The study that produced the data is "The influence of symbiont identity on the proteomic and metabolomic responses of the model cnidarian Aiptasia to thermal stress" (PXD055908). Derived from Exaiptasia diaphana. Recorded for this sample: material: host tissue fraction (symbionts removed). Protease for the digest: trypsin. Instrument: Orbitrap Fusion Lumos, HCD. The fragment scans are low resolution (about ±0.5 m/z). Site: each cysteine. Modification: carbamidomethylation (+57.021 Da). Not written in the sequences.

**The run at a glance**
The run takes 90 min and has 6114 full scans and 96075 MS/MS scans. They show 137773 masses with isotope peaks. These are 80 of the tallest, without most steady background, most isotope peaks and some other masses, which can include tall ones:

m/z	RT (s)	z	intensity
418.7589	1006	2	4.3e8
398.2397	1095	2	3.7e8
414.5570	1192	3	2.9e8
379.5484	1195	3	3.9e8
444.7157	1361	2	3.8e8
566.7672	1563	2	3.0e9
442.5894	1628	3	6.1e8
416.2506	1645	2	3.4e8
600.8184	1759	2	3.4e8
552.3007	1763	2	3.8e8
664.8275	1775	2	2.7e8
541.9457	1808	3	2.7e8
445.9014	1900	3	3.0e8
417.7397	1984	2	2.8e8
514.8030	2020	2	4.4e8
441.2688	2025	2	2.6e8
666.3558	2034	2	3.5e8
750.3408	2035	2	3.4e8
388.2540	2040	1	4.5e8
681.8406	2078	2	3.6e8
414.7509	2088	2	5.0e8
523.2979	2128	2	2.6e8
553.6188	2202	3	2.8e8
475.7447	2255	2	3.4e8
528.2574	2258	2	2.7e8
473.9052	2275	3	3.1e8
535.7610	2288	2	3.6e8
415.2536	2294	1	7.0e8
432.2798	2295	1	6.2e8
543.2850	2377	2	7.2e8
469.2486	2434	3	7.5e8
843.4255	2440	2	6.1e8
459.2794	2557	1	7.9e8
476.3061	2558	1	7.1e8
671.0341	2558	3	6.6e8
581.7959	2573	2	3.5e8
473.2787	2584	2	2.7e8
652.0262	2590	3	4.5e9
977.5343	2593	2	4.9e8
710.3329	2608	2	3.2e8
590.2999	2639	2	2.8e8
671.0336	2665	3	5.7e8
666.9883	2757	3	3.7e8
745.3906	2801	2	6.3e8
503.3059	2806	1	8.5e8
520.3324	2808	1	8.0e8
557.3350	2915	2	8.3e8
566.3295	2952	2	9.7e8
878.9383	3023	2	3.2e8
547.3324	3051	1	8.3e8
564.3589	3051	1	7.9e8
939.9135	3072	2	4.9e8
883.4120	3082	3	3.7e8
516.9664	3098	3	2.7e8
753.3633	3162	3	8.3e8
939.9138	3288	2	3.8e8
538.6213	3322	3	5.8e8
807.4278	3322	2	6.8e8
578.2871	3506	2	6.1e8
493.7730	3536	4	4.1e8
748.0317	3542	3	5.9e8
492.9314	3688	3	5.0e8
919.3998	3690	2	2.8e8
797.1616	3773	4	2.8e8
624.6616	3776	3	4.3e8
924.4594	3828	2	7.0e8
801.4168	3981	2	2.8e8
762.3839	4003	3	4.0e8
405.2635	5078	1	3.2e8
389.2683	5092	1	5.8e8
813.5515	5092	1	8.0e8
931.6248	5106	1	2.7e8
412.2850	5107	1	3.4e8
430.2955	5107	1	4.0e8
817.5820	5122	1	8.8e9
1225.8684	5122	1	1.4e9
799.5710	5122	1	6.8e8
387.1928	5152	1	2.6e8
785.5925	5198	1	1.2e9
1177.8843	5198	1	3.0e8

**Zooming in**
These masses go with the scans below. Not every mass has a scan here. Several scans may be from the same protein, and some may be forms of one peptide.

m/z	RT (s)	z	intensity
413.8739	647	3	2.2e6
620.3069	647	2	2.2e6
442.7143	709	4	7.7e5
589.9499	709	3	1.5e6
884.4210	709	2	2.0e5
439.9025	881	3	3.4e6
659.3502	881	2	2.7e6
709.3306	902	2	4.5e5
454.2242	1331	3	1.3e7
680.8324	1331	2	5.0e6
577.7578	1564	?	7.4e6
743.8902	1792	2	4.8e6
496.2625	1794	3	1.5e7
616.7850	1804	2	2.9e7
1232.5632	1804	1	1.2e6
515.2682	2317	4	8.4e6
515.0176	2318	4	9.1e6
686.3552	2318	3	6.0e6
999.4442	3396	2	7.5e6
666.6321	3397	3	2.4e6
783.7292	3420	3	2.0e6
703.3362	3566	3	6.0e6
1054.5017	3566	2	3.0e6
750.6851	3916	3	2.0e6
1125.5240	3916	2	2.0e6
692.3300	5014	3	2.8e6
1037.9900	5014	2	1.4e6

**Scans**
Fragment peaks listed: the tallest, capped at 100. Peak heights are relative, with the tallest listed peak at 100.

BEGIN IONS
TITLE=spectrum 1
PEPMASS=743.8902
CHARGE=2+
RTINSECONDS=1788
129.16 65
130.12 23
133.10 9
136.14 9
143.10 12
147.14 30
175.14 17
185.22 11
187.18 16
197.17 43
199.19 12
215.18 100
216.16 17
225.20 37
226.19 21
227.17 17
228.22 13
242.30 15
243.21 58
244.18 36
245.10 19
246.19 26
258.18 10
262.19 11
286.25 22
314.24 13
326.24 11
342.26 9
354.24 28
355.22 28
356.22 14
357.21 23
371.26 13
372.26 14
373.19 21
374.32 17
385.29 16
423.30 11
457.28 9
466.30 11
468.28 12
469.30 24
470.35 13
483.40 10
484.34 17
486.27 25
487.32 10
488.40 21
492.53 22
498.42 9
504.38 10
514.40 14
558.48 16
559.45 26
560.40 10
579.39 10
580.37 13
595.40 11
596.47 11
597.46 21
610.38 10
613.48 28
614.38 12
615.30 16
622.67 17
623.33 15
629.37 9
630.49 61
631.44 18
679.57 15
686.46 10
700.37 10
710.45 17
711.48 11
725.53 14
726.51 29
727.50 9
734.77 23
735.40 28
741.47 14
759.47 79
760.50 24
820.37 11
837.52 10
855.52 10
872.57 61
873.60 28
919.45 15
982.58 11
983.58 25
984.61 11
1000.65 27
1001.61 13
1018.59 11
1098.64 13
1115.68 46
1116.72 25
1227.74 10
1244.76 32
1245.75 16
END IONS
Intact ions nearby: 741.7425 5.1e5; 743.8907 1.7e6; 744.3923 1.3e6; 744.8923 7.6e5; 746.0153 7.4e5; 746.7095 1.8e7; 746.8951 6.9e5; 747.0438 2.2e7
Match: ELEDQLEAANKVK (0.99)
Source protein: Uncharacterized protein (A0A913XA20)
Explained peaks:
y1	147.14
y2	246.19
y3	374.32
y4	488.40
y5	559.45
y6	630.49
y7	759.47
y8	872.57
y9	1000.65
y10	1115.68
y10²⁺	558.48
y11	1244.76
y12²⁺	679.57
b2	243.21
b3	372.26
b4	487.32
b5	615.30
y1-H2O	129.16
y6-NH3	613.48
y7-H2O	741.47
y8-NH3	855.52
y9-NH3	983.58
y10-NH3	1098.64
b2-H2O	225.20
b3-H2O	354.24
b4-H2O	469.30
a2	215.18
y5 M+1	560.40
y6-NH3 M+1	614.38
y6 M+1	631.44
y7 M+1	760.50
y8 M+1	873.60
y9-NH3 M+1	984.61
y9 M+1	1001.61
y10 M+1	1116.72
y11 M+1	1245.75

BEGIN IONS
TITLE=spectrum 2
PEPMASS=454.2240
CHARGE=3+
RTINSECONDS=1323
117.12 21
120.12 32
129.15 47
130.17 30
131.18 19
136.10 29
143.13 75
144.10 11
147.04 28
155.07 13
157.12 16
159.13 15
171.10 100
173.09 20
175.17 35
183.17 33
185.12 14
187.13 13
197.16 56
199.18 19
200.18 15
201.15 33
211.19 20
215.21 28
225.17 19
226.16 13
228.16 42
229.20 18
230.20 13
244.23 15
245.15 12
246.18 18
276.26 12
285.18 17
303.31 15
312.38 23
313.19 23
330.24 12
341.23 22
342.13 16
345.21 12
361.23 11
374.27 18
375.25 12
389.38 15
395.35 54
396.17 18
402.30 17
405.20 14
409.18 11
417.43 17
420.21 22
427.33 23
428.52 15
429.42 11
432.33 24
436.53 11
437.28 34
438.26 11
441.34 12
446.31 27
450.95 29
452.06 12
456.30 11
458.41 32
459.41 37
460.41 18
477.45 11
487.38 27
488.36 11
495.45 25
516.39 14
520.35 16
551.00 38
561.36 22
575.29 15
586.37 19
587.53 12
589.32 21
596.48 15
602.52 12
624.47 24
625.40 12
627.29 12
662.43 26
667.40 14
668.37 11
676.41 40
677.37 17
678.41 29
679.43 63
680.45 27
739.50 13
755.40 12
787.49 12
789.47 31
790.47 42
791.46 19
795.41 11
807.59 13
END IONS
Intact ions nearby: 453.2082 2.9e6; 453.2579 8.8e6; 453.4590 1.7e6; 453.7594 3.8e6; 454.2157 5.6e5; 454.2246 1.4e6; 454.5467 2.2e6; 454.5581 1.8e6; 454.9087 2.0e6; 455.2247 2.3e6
Match: ELEAELDEERK (0.99)
Source protein: Uncharacterized protein (A0A913XA20)
Explained peaks:
y1	147.04
y2	303.31
y3	432.33
y4	561.36
y5	676.41
y6	789.47
y6²⁺	395.35
y8²⁺	495.45
y1-H2O	129.15
a2	215.21
y5 M+1	677.37

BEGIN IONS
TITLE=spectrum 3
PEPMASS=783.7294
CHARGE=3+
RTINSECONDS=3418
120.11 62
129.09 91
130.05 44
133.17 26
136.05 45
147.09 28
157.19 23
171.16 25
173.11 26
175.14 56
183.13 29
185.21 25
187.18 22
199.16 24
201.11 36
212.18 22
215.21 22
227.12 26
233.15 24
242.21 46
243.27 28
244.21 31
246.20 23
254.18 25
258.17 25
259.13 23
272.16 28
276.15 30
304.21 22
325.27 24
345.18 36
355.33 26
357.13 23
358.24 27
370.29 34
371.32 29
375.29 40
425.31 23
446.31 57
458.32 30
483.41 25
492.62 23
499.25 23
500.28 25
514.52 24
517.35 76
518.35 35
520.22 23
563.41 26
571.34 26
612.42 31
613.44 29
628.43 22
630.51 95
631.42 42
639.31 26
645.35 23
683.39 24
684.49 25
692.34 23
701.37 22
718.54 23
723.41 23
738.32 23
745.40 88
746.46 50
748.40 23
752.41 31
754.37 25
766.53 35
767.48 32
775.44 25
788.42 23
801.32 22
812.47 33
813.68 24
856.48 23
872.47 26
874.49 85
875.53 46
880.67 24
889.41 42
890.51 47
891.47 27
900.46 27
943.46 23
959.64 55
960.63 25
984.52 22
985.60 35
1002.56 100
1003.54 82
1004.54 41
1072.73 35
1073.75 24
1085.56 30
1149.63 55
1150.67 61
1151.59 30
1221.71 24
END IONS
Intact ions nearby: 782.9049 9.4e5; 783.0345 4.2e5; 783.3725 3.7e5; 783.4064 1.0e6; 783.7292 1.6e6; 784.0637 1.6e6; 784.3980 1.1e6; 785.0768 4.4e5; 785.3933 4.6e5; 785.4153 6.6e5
Match: LKQLEAEFLQM[Oxidation]QEDLAAAER (0.99)
Source protein: Uncharacterized protein (A0A913XA20)
Explained peaks:
y1	175.14
y2	304.21
y3	375.29
y4	446.31
y5	517.35
y6	630.51
y7	745.40
y8	874.49
y9	1002.56
y10	1149.63
y11²⁺	639.31
b2	242.21
b3	370.29
b4	483.41
b5	612.42
b6	683.39
b7	812.47
b8	959.64
b9	1072.73
y1-H2O	157.19
y3-NH3	358.24
y5-NH3	500.28
y8-H2O	856.48
y9-H2O	984.52
immonium F	120.11
y5 M+1	518.35
y6 M+1	631.42
y7 M+1	746.46
y8 M+1	875.53
b8 M+1	960.63
b9 M+1	1073.75

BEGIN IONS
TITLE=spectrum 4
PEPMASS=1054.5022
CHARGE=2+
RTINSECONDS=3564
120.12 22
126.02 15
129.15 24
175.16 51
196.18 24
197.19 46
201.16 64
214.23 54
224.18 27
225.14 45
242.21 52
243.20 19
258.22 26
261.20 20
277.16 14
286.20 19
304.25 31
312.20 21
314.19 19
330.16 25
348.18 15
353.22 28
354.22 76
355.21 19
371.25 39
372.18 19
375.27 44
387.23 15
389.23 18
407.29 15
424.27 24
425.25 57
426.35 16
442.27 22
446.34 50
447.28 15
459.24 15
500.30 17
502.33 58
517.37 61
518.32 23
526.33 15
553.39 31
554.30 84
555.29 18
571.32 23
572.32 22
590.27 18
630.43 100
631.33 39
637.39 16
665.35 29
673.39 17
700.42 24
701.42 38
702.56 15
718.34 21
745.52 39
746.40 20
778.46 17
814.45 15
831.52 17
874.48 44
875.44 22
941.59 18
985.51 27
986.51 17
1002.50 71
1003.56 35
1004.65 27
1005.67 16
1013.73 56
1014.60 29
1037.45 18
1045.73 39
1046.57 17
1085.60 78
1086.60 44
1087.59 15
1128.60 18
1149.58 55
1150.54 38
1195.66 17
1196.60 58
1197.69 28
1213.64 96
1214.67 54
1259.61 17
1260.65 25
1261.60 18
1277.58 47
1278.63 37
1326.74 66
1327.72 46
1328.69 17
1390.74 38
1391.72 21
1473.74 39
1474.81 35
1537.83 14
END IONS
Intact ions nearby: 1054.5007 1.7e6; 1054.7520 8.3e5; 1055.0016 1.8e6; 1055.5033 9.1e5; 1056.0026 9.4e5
Relative to scan 3, the neutral mass is about 241.18 Da lighter. Recurring here: that scan's y3, y4, y5, y6, y7, y8, y9 and y10. Shifted by that mass: scan 3's b4 to 242.21 (b2 here), b5 to 371.25 (b3 here), b6 to 442.27 (b4 here), b7 to 571.32 (b5 here), b8 to 718.34 (b6 here).
Match: QLEAEFLQM[Oxidation]QEDLAAAER (0.99)
Source protein: Uncharacterized protein (A0A913XA20)
Explained peaks:
y1	175.16
y2	304.25
y3	375.27
y4	446.34
y5	517.37
y6	630.43
y7	745.52
y8	874.48
y9	1002.50
y10	1149.58
y11	1277.58
y12	1390.74
y13	1537.83
b2	242.21
b3	371.25
b4	442.27
b5	571.32
b6	718.34
b7	831.52
y2-H2O	286.20
y5-NH3	500.30
y9-NH3	985.51
y11-H2O	1259.61
y11-NH3	1260.65
b2-H2O	224.18
b2-NH3	225.14
b3-H2O	353.22
b3-NH3	354.22
b4-H2O	424.27
b4-NH3	425.25
b5-H2O	553.39
b5-NH3	554.30
b6-H2O	700.42
b6-NH3	701.42
b7-NH3	814.45
b8-H2O	941.59
a2	214.23
precursor-H2O²⁺	1045.73
immonium F	120.12
b3-NH3 M+1	355.21
b4-NH3 M+1	426.35
y4 M+1	447.28
y5 M+1	518.32
b5-NH3 M+1	555.29
y6 M+1	631.33
b6-NH3 M+1	702.56
y7 M+1	746.40
y8 M+1	875.44
y9-NH3 M+1	986.51
y9 M+1	1003.56
y10 M+1	1150.54
y11-NH3 M+1	1261.60
y11 M+1	1278.63
y12 M+1	1391.72

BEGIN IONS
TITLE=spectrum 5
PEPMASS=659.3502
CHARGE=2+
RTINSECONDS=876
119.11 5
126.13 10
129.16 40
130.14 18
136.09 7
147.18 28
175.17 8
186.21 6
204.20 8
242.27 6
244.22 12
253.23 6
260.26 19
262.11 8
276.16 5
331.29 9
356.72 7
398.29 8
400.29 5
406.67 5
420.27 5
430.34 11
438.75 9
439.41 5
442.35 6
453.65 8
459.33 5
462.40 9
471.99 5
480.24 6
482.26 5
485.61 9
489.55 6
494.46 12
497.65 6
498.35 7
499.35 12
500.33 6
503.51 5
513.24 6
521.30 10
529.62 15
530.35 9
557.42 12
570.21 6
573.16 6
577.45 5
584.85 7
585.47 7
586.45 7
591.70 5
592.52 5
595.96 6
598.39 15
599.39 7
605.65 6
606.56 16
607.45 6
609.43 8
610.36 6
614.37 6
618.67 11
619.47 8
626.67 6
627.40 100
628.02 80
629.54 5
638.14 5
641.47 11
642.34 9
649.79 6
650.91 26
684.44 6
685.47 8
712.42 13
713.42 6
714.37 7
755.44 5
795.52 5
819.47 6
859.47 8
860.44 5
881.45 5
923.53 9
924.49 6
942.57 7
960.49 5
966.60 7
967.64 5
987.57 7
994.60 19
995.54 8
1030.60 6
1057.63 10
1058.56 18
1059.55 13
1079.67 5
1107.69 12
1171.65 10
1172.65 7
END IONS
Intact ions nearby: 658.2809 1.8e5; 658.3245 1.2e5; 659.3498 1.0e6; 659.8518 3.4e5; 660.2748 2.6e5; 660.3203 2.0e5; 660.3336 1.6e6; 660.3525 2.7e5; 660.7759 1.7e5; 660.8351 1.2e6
Match: LRNDVNM[Oxidation]QALK (0.99)
Source protein: Uncharacterized protein (A0A913XA20)
Explained peaks:
y1	147.18
y2	260.26
y3	331.29
y4	459.33
y7	819.47
b4	499.35
b5	598.39
b6	712.42
b7	859.47
b7²⁺	430.34
b8	987.57
b8²⁺	494.46
b9	1058.56
b10	1171.65
y1-H2O	129.16
y4-NH3	442.35
b2-NH3	253.23
b4-NH3	482.26
a6	684.44
b5 M+1	599.39
b6 M+1	713.42
b7 M+1	860.44
b9 M+1	1059.55
b10 M+1	1172.65

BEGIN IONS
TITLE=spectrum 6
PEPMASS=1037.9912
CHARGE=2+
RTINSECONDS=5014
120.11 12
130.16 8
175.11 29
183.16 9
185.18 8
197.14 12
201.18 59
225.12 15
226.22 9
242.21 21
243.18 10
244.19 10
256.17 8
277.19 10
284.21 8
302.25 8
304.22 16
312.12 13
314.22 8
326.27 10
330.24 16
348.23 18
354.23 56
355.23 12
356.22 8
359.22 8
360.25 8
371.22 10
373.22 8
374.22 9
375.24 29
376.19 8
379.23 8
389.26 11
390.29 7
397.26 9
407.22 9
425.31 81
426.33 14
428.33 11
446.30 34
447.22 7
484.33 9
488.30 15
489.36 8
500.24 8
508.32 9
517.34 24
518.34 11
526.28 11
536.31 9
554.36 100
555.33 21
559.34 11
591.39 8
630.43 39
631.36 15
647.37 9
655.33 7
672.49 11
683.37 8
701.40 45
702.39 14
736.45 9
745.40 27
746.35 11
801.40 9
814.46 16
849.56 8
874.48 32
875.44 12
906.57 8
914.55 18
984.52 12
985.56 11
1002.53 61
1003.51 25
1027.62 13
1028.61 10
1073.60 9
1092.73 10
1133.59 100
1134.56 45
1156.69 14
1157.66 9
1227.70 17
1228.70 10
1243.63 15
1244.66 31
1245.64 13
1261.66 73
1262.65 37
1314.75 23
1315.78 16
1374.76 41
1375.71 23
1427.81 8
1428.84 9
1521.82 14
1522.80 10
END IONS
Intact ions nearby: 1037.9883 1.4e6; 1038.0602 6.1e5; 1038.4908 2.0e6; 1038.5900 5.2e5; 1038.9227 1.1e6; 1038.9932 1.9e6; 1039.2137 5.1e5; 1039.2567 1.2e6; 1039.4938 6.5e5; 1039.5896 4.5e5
Relative to scan 4, this peptide measures about 33.02 Da lighter. Recurring here: that scan's y2, y3, y4, y5, y6, y7, y8 and y9.
Match: [Gln->pyro-Glu]-QLEAEFLQMQEDLAAAER (0.99)
Source protein: Uncharacterized protein (A0A913XA20)
Explained peaks:
y1	175.11
y2	304.22
y3	375.24
y4	446.30
y5	517.34
y6	630.43
y7	745.40
y8	874.48
y9	1002.53
y10	1133.59
y11	1261.66
y12	1374.76
y13	1521.82
b2	225.12
b3	354.23
b4	425.31
b5	554.36
b6	701.40
b7	814.46
b9	1073.60
y4-H2O	428.33
y5-NH3	500.24
y9-H2O	984.52
y11-H2O	1243.63
y11-NH3	1244.66
b4-H2O	407.22
b5-H2O	536.31
b6-H2O	683.37
b12-H2O	1427.81
a2	197.14
a3	326.27
a4	397.26
a5	526.28
a8	914.55
immonium F	120.11
b3 M+1	355.23
y3 M+1	376.19
b4 M+1	426.33
y4 M+1	447.22
b5 M+1	555.33
b6 M+1	702.39
y7 M+1	746.35
y8 M+1	875.44
y9 M+1	1003.51
y10 M+1	1134.56
y11-NH3 M+1	1245.64
y11 M+1	1262.65
y12 M+1	1375.71
y13 M+1	1522.80

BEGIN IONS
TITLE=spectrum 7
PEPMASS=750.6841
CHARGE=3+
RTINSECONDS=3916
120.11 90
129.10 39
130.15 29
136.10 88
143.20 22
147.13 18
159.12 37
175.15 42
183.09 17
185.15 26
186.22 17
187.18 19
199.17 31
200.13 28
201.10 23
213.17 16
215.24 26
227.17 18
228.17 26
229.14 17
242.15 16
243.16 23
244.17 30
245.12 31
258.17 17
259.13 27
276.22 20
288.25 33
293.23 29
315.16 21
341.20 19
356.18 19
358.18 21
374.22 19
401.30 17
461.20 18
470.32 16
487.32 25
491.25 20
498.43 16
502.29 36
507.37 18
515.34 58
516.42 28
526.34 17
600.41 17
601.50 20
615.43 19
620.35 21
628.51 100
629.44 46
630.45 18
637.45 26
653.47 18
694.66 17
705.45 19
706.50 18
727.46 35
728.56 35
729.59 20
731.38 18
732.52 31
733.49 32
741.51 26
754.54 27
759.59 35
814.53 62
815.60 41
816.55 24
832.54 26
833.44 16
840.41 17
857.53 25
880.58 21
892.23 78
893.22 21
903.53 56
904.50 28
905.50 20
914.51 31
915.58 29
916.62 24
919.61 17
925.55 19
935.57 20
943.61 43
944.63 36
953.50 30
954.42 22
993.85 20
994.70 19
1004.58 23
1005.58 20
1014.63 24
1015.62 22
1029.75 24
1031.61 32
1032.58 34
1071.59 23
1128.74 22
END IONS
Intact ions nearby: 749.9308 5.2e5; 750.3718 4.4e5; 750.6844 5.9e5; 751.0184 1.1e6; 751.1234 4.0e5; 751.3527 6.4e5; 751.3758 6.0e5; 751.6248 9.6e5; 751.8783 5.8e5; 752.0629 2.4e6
Match: [Gln->pyro-Glu]-QSYEELEDELQATEDAKLR (0.99)
Source protein: Uncharacterized protein (A0A913XA20)
Explained peaks:
y1	175.15
y2	288.25
y4	487.32
y6	731.38
y7	832.54
y8	903.53
y9	1031.61
y11²⁺	637.45
y13²⁺	759.59
y15²⁺	880.58
b2	199.17
b4	491.25
b5	620.35
b6	733.49
y4-NH3	470.32
immonium Y	136.10
y7 M+1	833.44
y8 M+1	904.50

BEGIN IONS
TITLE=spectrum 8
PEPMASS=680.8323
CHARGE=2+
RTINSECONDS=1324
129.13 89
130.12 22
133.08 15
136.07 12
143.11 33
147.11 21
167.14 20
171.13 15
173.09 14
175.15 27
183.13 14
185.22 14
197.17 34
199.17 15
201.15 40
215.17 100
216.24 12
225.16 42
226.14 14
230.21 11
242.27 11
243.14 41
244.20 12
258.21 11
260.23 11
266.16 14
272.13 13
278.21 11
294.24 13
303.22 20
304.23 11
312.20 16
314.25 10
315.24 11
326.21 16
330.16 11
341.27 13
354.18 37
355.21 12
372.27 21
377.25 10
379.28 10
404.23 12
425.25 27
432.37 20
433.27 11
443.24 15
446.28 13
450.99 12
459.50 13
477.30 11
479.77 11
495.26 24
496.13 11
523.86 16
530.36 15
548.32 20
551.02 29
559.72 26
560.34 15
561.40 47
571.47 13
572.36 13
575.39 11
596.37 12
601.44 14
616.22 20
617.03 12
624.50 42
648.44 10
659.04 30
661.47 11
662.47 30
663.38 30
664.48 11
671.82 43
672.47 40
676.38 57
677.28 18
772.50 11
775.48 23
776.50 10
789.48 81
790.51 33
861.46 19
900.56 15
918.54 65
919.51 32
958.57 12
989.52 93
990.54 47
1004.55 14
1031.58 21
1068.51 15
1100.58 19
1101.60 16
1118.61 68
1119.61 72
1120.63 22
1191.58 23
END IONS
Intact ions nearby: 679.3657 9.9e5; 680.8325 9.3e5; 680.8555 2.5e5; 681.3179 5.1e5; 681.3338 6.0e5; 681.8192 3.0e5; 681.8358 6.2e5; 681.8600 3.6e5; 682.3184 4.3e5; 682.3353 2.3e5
The same neutral mass as scan 2, in a different charge state and at about the same time. Recurring here: that scan's y1, y2, y3, y4, y5, y6 and y8²⁺.
Match: ELEAELDEERK (0.99)
Source protein: Uncharacterized protein (A0A913XA20)
Explained peaks:
y1	147.11
y2	303.22
y3	432.37
y4	561.40
y5	676.38
y6	789.48
y7	918.54
y8	989.52
y8²⁺	495.26
y9	1118.61
b2	243.14
b3	372.27
b4	443.24
b5	572.36
y1-H2O	129.13
y9-H2O	1100.58
b2-H2O	225.16
b3-H2O	354.18
b4-H2O	425.25
a2	215.17
precursor-H2O²⁺	671.82
b3-H2O M+1	355.21
y5 M+1	677.28
y6 M+1	790.51
y7 M+1	919.51
y8 M+1	990.54

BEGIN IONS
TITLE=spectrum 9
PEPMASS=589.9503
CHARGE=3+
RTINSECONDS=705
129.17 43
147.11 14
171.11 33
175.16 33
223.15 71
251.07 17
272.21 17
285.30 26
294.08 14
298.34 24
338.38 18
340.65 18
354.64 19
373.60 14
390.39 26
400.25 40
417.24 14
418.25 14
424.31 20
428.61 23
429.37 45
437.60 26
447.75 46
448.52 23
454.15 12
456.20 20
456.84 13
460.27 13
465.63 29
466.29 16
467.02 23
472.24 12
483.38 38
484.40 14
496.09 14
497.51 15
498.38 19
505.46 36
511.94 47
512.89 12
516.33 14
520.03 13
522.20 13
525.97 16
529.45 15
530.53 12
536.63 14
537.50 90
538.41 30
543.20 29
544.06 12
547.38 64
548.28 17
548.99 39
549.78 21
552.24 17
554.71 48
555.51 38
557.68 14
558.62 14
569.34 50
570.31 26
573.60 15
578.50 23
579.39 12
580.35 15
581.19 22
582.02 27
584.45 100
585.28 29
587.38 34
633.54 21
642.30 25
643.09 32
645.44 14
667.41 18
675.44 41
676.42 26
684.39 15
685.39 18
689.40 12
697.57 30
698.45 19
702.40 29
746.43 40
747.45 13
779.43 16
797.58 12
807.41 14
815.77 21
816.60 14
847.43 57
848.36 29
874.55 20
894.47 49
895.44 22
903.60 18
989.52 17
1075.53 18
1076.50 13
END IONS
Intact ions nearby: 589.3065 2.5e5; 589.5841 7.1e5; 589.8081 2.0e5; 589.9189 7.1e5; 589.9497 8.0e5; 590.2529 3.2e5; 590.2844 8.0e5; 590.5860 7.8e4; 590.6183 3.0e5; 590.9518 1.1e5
Match: HGRDEIADQAKENER (0.99)
Source protein: Uncharacterized protein (A0A913XA20)
Explained peaks:
y1	175.16
y3	418.25
y5	675.44
y5²⁺	338.38
y6	746.43
y7	874.55
y8	989.52
y10²⁺	587.38
b4	466.29
b5²⁺	298.34
b7	779.43
b7²⁺	390.39
b8	894.47
b8²⁺	447.75
b9²⁺	511.94
b14²⁺	797.58
b10-H2O	1075.53
y4 or b10²⁺	547.38
y6 M+1	747.45
b8 M+1	895.44
b10-H2O M+1	1076.50

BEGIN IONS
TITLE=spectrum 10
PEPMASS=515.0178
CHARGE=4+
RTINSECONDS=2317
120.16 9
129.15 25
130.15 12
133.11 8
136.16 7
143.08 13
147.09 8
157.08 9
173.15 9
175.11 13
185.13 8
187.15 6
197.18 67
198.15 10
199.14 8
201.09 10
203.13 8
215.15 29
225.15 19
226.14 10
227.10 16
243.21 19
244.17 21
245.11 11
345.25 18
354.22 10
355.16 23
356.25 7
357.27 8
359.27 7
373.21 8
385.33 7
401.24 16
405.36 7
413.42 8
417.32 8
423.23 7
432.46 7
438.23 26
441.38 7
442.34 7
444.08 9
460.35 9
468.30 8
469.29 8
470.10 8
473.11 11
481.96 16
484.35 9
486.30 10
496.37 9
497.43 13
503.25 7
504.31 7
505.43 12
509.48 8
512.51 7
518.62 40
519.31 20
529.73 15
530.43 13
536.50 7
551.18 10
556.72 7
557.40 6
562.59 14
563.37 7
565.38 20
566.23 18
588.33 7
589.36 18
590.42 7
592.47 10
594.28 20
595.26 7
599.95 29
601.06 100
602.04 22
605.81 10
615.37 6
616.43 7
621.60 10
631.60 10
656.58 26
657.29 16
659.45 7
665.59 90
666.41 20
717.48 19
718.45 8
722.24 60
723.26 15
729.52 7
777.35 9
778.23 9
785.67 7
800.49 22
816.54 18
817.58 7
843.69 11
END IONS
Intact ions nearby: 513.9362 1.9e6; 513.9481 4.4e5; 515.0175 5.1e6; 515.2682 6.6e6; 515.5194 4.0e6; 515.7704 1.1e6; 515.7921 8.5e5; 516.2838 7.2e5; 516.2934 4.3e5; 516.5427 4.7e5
Compared with scan 1, the neutral mass is about 570.28 Da heavier. The peaks in common include that scan's b2 and b5. Shifted by that mass, divided by the ion's charge: that scan's y1 to 717.48 (y6 here), y2 to 816.54 (y7 here), y10²⁺ to 843.69 (y15²⁺ here).
Match: ELEDQLEAANKVKEDGLR (0.99)
Source protein: Uncharacterized protein (A0A913XA20)
Explained peaks:
y1	175.11
y3	345.25
y4	460.35
y5	589.36
y6	717.48
y6²⁺	359.27
y7	816.54
y10²⁺	565.38
y11²⁺	601.06
y12²⁺	665.59
y13²⁺	722.24
y15²⁺	843.69
b2	243.21
b5	615.37
b11²⁺	621.60
y4-H2O	442.34
b2-H2O	225.15
b3-H2O	354.22
b4-H2O	469.29
y5 M+1	590.42
y6 M+1	718.45
y7 M+1	817.58

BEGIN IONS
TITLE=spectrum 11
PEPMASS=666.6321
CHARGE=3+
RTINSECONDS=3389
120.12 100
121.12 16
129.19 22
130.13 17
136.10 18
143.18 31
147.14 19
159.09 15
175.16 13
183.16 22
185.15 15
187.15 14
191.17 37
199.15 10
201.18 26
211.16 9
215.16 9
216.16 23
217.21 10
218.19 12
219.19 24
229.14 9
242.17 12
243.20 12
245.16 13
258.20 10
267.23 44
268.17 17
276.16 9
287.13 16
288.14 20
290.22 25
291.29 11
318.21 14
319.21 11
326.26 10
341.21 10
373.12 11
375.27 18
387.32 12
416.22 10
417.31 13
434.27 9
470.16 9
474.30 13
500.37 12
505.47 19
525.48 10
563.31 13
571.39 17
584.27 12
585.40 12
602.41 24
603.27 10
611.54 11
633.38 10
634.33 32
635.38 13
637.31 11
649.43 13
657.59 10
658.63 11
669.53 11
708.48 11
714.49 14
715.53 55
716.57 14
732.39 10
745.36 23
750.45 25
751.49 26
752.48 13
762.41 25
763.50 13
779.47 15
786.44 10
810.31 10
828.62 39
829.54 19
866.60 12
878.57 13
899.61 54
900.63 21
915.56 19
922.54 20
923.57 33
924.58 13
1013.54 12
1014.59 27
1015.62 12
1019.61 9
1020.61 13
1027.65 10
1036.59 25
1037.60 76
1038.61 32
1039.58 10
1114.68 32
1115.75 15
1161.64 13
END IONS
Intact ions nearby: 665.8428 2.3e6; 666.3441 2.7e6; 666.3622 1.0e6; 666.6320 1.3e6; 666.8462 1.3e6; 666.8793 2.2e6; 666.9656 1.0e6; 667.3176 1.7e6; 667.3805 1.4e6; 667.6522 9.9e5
Match: QSYEELEDELQATEDAK (0.85)
Source protein: Uncharacterized protein (A0A913XA20)
Explained peaks:
y1	147.14
y2	218.19
y5	563.31
y6	634.33
y7	762.41
y14²⁺	810.31
b2	216.16
b5	637.31
b6	750.45
y1-H2O	129.19
b2-NH3	199.15
b6-H2O	732.39
immonium Y	136.10
y6 M+1	635.38
y7 M+1	763.50

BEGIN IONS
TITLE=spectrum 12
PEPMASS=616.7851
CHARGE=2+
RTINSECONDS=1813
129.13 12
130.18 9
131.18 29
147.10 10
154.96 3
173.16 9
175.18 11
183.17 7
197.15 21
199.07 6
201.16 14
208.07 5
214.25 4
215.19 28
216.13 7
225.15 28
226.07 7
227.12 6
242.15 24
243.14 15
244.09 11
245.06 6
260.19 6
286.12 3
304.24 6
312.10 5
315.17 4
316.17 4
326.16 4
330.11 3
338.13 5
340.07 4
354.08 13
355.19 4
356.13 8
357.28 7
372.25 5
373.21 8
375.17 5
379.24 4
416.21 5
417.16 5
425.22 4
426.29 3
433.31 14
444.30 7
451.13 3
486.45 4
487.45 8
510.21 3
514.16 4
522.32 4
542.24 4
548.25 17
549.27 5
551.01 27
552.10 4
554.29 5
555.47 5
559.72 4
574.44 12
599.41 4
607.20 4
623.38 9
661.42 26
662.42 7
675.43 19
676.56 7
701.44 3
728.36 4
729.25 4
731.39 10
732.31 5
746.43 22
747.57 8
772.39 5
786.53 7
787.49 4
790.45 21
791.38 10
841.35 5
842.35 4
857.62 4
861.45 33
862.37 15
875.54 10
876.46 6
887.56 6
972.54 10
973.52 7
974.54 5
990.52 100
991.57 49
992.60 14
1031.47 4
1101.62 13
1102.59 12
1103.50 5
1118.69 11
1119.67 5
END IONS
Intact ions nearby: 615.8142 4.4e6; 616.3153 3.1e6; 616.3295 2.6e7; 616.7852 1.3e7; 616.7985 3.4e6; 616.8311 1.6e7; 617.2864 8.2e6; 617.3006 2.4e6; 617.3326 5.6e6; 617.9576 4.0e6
Relative to scan 8, this peptide measures about 128.09 Da lighter. The peaks in common include scan 8's b3. Shifted by that mass: that scan's y2 to 175.18 (y1 here), y3 to 304.24 (y2 here), y4 to 433.31 (y3 here), y5 to 548.25 (y4 here), y6 to 661.42 (y5 here).
Match: ELEAELDEER (0.99)
Source protein: Uncharacterized protein (A0A913XA20)
Explained peaks:
y1	175.18
y2	304.24
y3	433.31
y4	548.25
y5	661.42
y6	790.45
y7	861.45
y8	990.52
b3	372.25
y3-NH3	416.21
y8-H2O	972.54
b2-H2O	225.15
b4-H2O	425.22
b5-H2O	554.29
a2	215.19
y4 M+1	549.27
y5 M+1	662.42
y6 M+1	791.38
y7 M+1	862.37
y8 M+1	991.57

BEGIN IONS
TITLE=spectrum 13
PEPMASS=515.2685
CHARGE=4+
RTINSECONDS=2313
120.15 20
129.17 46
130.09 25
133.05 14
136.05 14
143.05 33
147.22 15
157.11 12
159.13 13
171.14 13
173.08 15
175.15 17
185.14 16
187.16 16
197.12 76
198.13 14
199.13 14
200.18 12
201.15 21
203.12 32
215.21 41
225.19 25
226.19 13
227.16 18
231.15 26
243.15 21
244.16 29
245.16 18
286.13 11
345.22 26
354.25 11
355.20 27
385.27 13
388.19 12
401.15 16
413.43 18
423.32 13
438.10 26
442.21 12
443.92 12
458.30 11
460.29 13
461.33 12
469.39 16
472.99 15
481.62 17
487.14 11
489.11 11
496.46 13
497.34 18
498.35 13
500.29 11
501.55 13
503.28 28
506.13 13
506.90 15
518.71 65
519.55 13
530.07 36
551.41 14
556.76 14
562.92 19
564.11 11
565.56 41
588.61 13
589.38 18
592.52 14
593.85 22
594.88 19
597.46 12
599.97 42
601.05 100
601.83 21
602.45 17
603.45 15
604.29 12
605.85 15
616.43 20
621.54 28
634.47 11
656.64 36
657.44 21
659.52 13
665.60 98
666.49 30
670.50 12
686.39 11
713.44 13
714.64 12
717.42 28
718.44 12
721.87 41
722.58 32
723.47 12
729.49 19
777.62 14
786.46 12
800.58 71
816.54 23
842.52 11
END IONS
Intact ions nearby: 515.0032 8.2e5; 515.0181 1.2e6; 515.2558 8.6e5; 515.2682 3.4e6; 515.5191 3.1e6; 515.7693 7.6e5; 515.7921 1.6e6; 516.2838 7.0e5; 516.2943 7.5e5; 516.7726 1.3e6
Match: ELEDQLEAANKVKEDGLR selected as M+1 (0.99)
Source protein: Uncharacterized protein (A0A913XA20)
Explained peaks:
y1	175.15
y3	345.22
y4	460.29
y5	589.38
y6	717.42
y7	816.54
y9²⁺	530.07
y10²⁺	565.56
y11²⁺	601.05
y12²⁺	665.60
y13²⁺	721.87
b2	243.15
b4	487.14
b9²⁺	500.29
b11²⁺	621.54
a2	215.21
y6 M+1	718.44

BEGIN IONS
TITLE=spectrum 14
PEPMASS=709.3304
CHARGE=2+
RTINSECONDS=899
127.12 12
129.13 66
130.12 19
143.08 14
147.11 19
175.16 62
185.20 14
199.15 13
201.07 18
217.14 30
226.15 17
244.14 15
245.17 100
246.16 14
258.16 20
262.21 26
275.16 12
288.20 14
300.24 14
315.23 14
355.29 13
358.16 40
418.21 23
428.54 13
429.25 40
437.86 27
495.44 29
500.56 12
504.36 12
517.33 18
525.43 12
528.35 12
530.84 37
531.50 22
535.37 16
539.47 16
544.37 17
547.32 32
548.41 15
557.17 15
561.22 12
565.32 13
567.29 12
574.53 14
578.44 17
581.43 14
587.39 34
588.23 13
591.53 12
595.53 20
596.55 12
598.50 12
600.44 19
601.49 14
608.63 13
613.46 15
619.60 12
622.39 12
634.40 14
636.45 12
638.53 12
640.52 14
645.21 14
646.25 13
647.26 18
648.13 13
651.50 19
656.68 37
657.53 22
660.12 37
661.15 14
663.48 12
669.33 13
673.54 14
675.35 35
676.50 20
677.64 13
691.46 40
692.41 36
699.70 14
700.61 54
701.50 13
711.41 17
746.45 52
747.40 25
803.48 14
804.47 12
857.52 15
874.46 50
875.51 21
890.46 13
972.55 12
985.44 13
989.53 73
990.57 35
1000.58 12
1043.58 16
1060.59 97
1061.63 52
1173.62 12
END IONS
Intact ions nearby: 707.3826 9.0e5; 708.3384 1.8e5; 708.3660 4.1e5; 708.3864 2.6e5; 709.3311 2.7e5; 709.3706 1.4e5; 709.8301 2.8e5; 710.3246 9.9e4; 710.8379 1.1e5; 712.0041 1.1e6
Compared with scan 9, this peptide measures about 350.18 Da lighter. The peaks in common include that scan's y1, y3, y5, y6, y7, y8 and y10²⁺. Shifted by that mass: that scan's b7 to 429.25 (b4 here), b8 to 544.37 (b5 here).
Match: DEIADQAKENER (0.99)
Source protein: Uncharacterized protein (A0A913XA20)
Explained peaks:
y1	175.16
y3	418.21
y4	547.32
y5	675.35
y6	746.45
y7	874.46
y7²⁺	437.86
y8	989.53
y8²⁺	495.44
y9	1060.59
y9²⁺	530.84
y10	1173.62
y10²⁺	587.39
b2	245.17
b3	358.16
b4	429.25
b5	544.37
b9	1000.58
a2	217.14
precursor-H2O²⁺	700.61
y4 M+1	548.41
y6 M+1	747.40
y7 M+1	875.51
y8 M+1	990.57
y9 M+1	1061.63

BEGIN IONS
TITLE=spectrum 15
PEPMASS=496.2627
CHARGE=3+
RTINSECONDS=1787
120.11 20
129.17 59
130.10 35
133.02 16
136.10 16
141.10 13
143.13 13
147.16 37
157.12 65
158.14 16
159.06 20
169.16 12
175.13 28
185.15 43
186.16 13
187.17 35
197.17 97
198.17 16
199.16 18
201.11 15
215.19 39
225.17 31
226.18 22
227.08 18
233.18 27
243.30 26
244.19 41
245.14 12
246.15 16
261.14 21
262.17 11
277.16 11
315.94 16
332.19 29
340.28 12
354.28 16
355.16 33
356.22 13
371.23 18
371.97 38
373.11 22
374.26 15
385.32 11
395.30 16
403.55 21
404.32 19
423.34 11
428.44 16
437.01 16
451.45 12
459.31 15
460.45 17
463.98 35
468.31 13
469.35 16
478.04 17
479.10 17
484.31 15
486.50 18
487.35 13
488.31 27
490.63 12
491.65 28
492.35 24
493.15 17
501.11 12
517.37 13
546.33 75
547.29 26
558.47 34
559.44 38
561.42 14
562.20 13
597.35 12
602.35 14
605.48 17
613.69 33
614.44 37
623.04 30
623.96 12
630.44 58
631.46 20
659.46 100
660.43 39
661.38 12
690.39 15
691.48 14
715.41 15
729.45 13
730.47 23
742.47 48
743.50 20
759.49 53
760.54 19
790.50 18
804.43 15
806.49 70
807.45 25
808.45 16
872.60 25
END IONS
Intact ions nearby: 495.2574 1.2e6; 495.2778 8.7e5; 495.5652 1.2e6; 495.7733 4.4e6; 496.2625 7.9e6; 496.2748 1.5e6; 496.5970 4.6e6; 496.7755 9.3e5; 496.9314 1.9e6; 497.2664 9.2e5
The same neutral mass as scan 1, in a different charge state and at about the same time. The peaks in common include that scan's y1, y2, y4, y5, y6, y7, y8 and y10²⁺.
Match: ELEDQLEAANKVK (0.99)
Source protein: Uncharacterized protein (A0A913XA20)
Explained peaks:
y1	147.16
y2	246.15
y4	488.31
y5	559.44
y6	630.44
y6²⁺	315.94
y7	759.49
y8	872.60
y8²⁺	437.01
y9²⁺	501.11
y10²⁺	558.47
y11²⁺	623.04
y1-H2O	129.17
b2-H2O	225.17
a2	215.19
y6 M+1	631.46
y7 M+1	760.54

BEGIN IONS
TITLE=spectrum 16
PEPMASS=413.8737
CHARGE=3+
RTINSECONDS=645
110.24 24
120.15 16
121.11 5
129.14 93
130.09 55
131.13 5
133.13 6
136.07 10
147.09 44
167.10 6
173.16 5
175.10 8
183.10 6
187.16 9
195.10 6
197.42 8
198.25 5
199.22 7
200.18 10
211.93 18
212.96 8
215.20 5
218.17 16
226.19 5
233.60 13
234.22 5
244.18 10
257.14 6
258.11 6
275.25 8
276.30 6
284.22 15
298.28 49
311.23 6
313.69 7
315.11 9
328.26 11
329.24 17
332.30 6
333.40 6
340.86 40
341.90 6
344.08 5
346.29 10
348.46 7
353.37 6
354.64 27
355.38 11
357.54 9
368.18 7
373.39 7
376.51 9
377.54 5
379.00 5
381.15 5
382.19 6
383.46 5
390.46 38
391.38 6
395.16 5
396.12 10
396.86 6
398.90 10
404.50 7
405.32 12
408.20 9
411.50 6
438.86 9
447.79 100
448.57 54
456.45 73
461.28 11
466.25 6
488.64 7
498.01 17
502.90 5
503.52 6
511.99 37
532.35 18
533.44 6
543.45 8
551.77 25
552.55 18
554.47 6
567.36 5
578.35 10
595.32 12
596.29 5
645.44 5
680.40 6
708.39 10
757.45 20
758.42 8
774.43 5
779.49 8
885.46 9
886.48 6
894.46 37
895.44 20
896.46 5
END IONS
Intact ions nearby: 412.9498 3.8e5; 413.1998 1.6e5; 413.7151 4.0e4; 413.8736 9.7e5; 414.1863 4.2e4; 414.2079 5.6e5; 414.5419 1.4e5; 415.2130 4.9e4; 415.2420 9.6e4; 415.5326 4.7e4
Relative to scan 9, this peptide measures about 528.23 Da lighter. Recurring here: that scan's b4, b5²⁺, b7, b7²⁺, b8, b8²⁺ and b9²⁺. Moved by the same mass: scan 9's y5 to 147.09 (y1 here), y6 to 218.17 (y2 here), y7 to 346.29 (y3 here), y8 to 461.28 (y4 here).
Match: HGRDEIADQAK (0.99)
Source protein: Uncharacterized protein (A0A913XA20)
Explained peaks:
y1	147.09
y2	218.17
y3	346.29
y4	461.28
y5	532.35
y6	645.44
y7	774.43
y10²⁺	551.77
b2	195.10
b4	466.25
b4²⁺	233.60
b5	595.32
b5²⁺	298.28
b6	708.39
b6²⁺	354.64
b7	779.49
b7²⁺	390.46
b8	894.46
b8²⁺	447.79
b9²⁺	511.99
y1-H2O	129.14
y2-H2O	200.18
y3-H2O	328.26
y3-NH3	329.24
b8-H2O²⁺	438.86
precursor-H2O³⁺	408.20
y5 M+1	533.44
b5 M+1	596.29
b8 M+1	895.44

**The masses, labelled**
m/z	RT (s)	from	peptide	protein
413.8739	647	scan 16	HGRDEIADQAK	Uncharacterized protein (A0A913XA20)
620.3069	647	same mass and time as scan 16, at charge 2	HGRDEIADQAK	Uncharacterized protein (A0A913XA20)
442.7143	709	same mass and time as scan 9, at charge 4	HGRDEIADQAKENER	Uncharacterized protein (A0A913XA20)
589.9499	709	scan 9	HGRDEIADQAKENER	Uncharacterized protein (A0A913XA20)
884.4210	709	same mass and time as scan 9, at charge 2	HGRDEIADQAKENER	Uncharacterized protein (A0A913XA20)
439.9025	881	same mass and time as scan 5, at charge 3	LRNDVNM[Oxidation]QALK	Uncharacterized protein (A0A913XA20)
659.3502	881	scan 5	LRNDVNM[Oxidation]QALK	Uncharacterized protein (A0A913XA20)
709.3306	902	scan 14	DEIADQAKENER	Uncharacterized protein (A0A913XA20)
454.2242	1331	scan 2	ELEAELDEERK	Uncharacterized protein (A0A913XA20)
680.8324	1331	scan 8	ELEAELDEERK	Uncharacterized protein (A0A913XA20)
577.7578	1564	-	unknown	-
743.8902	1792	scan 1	ELEDQLEAANKVK	Uncharacterized protein (A0A913XA20)
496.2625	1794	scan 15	ELEDQLEAANKVK	Uncharacterized protein (A0A913XA20)
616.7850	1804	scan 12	ELEAELDEER	Uncharacterized protein (A0A913XA20)
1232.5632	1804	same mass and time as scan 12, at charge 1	ELEAELDEER	Uncharacterized protein (A0A913XA20)
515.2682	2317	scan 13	ELEDQLEAANKVKEDGLR selected as M+1	Uncharacterized protein (A0A913XA20)
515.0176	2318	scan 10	ELEDQLEAANKVKEDGLR	Uncharacterized protein (A0A913XA20)
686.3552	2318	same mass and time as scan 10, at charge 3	ELEDQLEAANKVKEDGLR	Uncharacterized protein (A0A913XA20)
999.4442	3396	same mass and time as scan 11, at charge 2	QSYEELEDELQATEDAK	Uncharacterized protein (A0A913XA20)
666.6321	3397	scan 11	QSYEELEDELQATEDAK	Uncharacterized protein (A0A913XA20)
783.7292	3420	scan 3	LKQLEAEFLQM[Oxidation]QEDLAAAER	Uncharacterized protein (A0A913XA20)
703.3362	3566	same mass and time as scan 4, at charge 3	QLEAEFLQM[Oxidation]QEDLAAAER	Uncharacterized protein (A0A913XA20)
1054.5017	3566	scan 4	QLEAEFLQM[Oxidation]QEDLAAAER	Uncharacterized protein (A0A913XA20)
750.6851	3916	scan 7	[Gln->pyro-Glu]-QSYEELEDELQATEDAKLR	Uncharacterized protein (A0A913XA20)
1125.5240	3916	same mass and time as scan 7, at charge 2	[Gln->pyro-Glu]-QSYEELEDELQATEDAKLR	Uncharacterized protein (A0A913XA20)
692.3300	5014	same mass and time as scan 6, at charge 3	[Gln->pyro-Glu]-QLEAEFLQMQEDLAAAER	Uncharacterized protein (A0A913XA20)
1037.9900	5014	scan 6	[Gln->pyro-Glu]-QLEAEFLQMQEDLAAAER	Uncharacterized protein (A0A913XA20)

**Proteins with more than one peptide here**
- Scans 1, 2, 3, 4, 5, 6, 7, 8, 9, 10, 11, 12, 13, 14, 15 and 16: 12 peptides of Uncharacterized protein (A0A913XA20). These scans cover residues 1542-1569, 1596-1606, 1624-1641, 1662-1676 and 1678-1697 of its 1966 residues.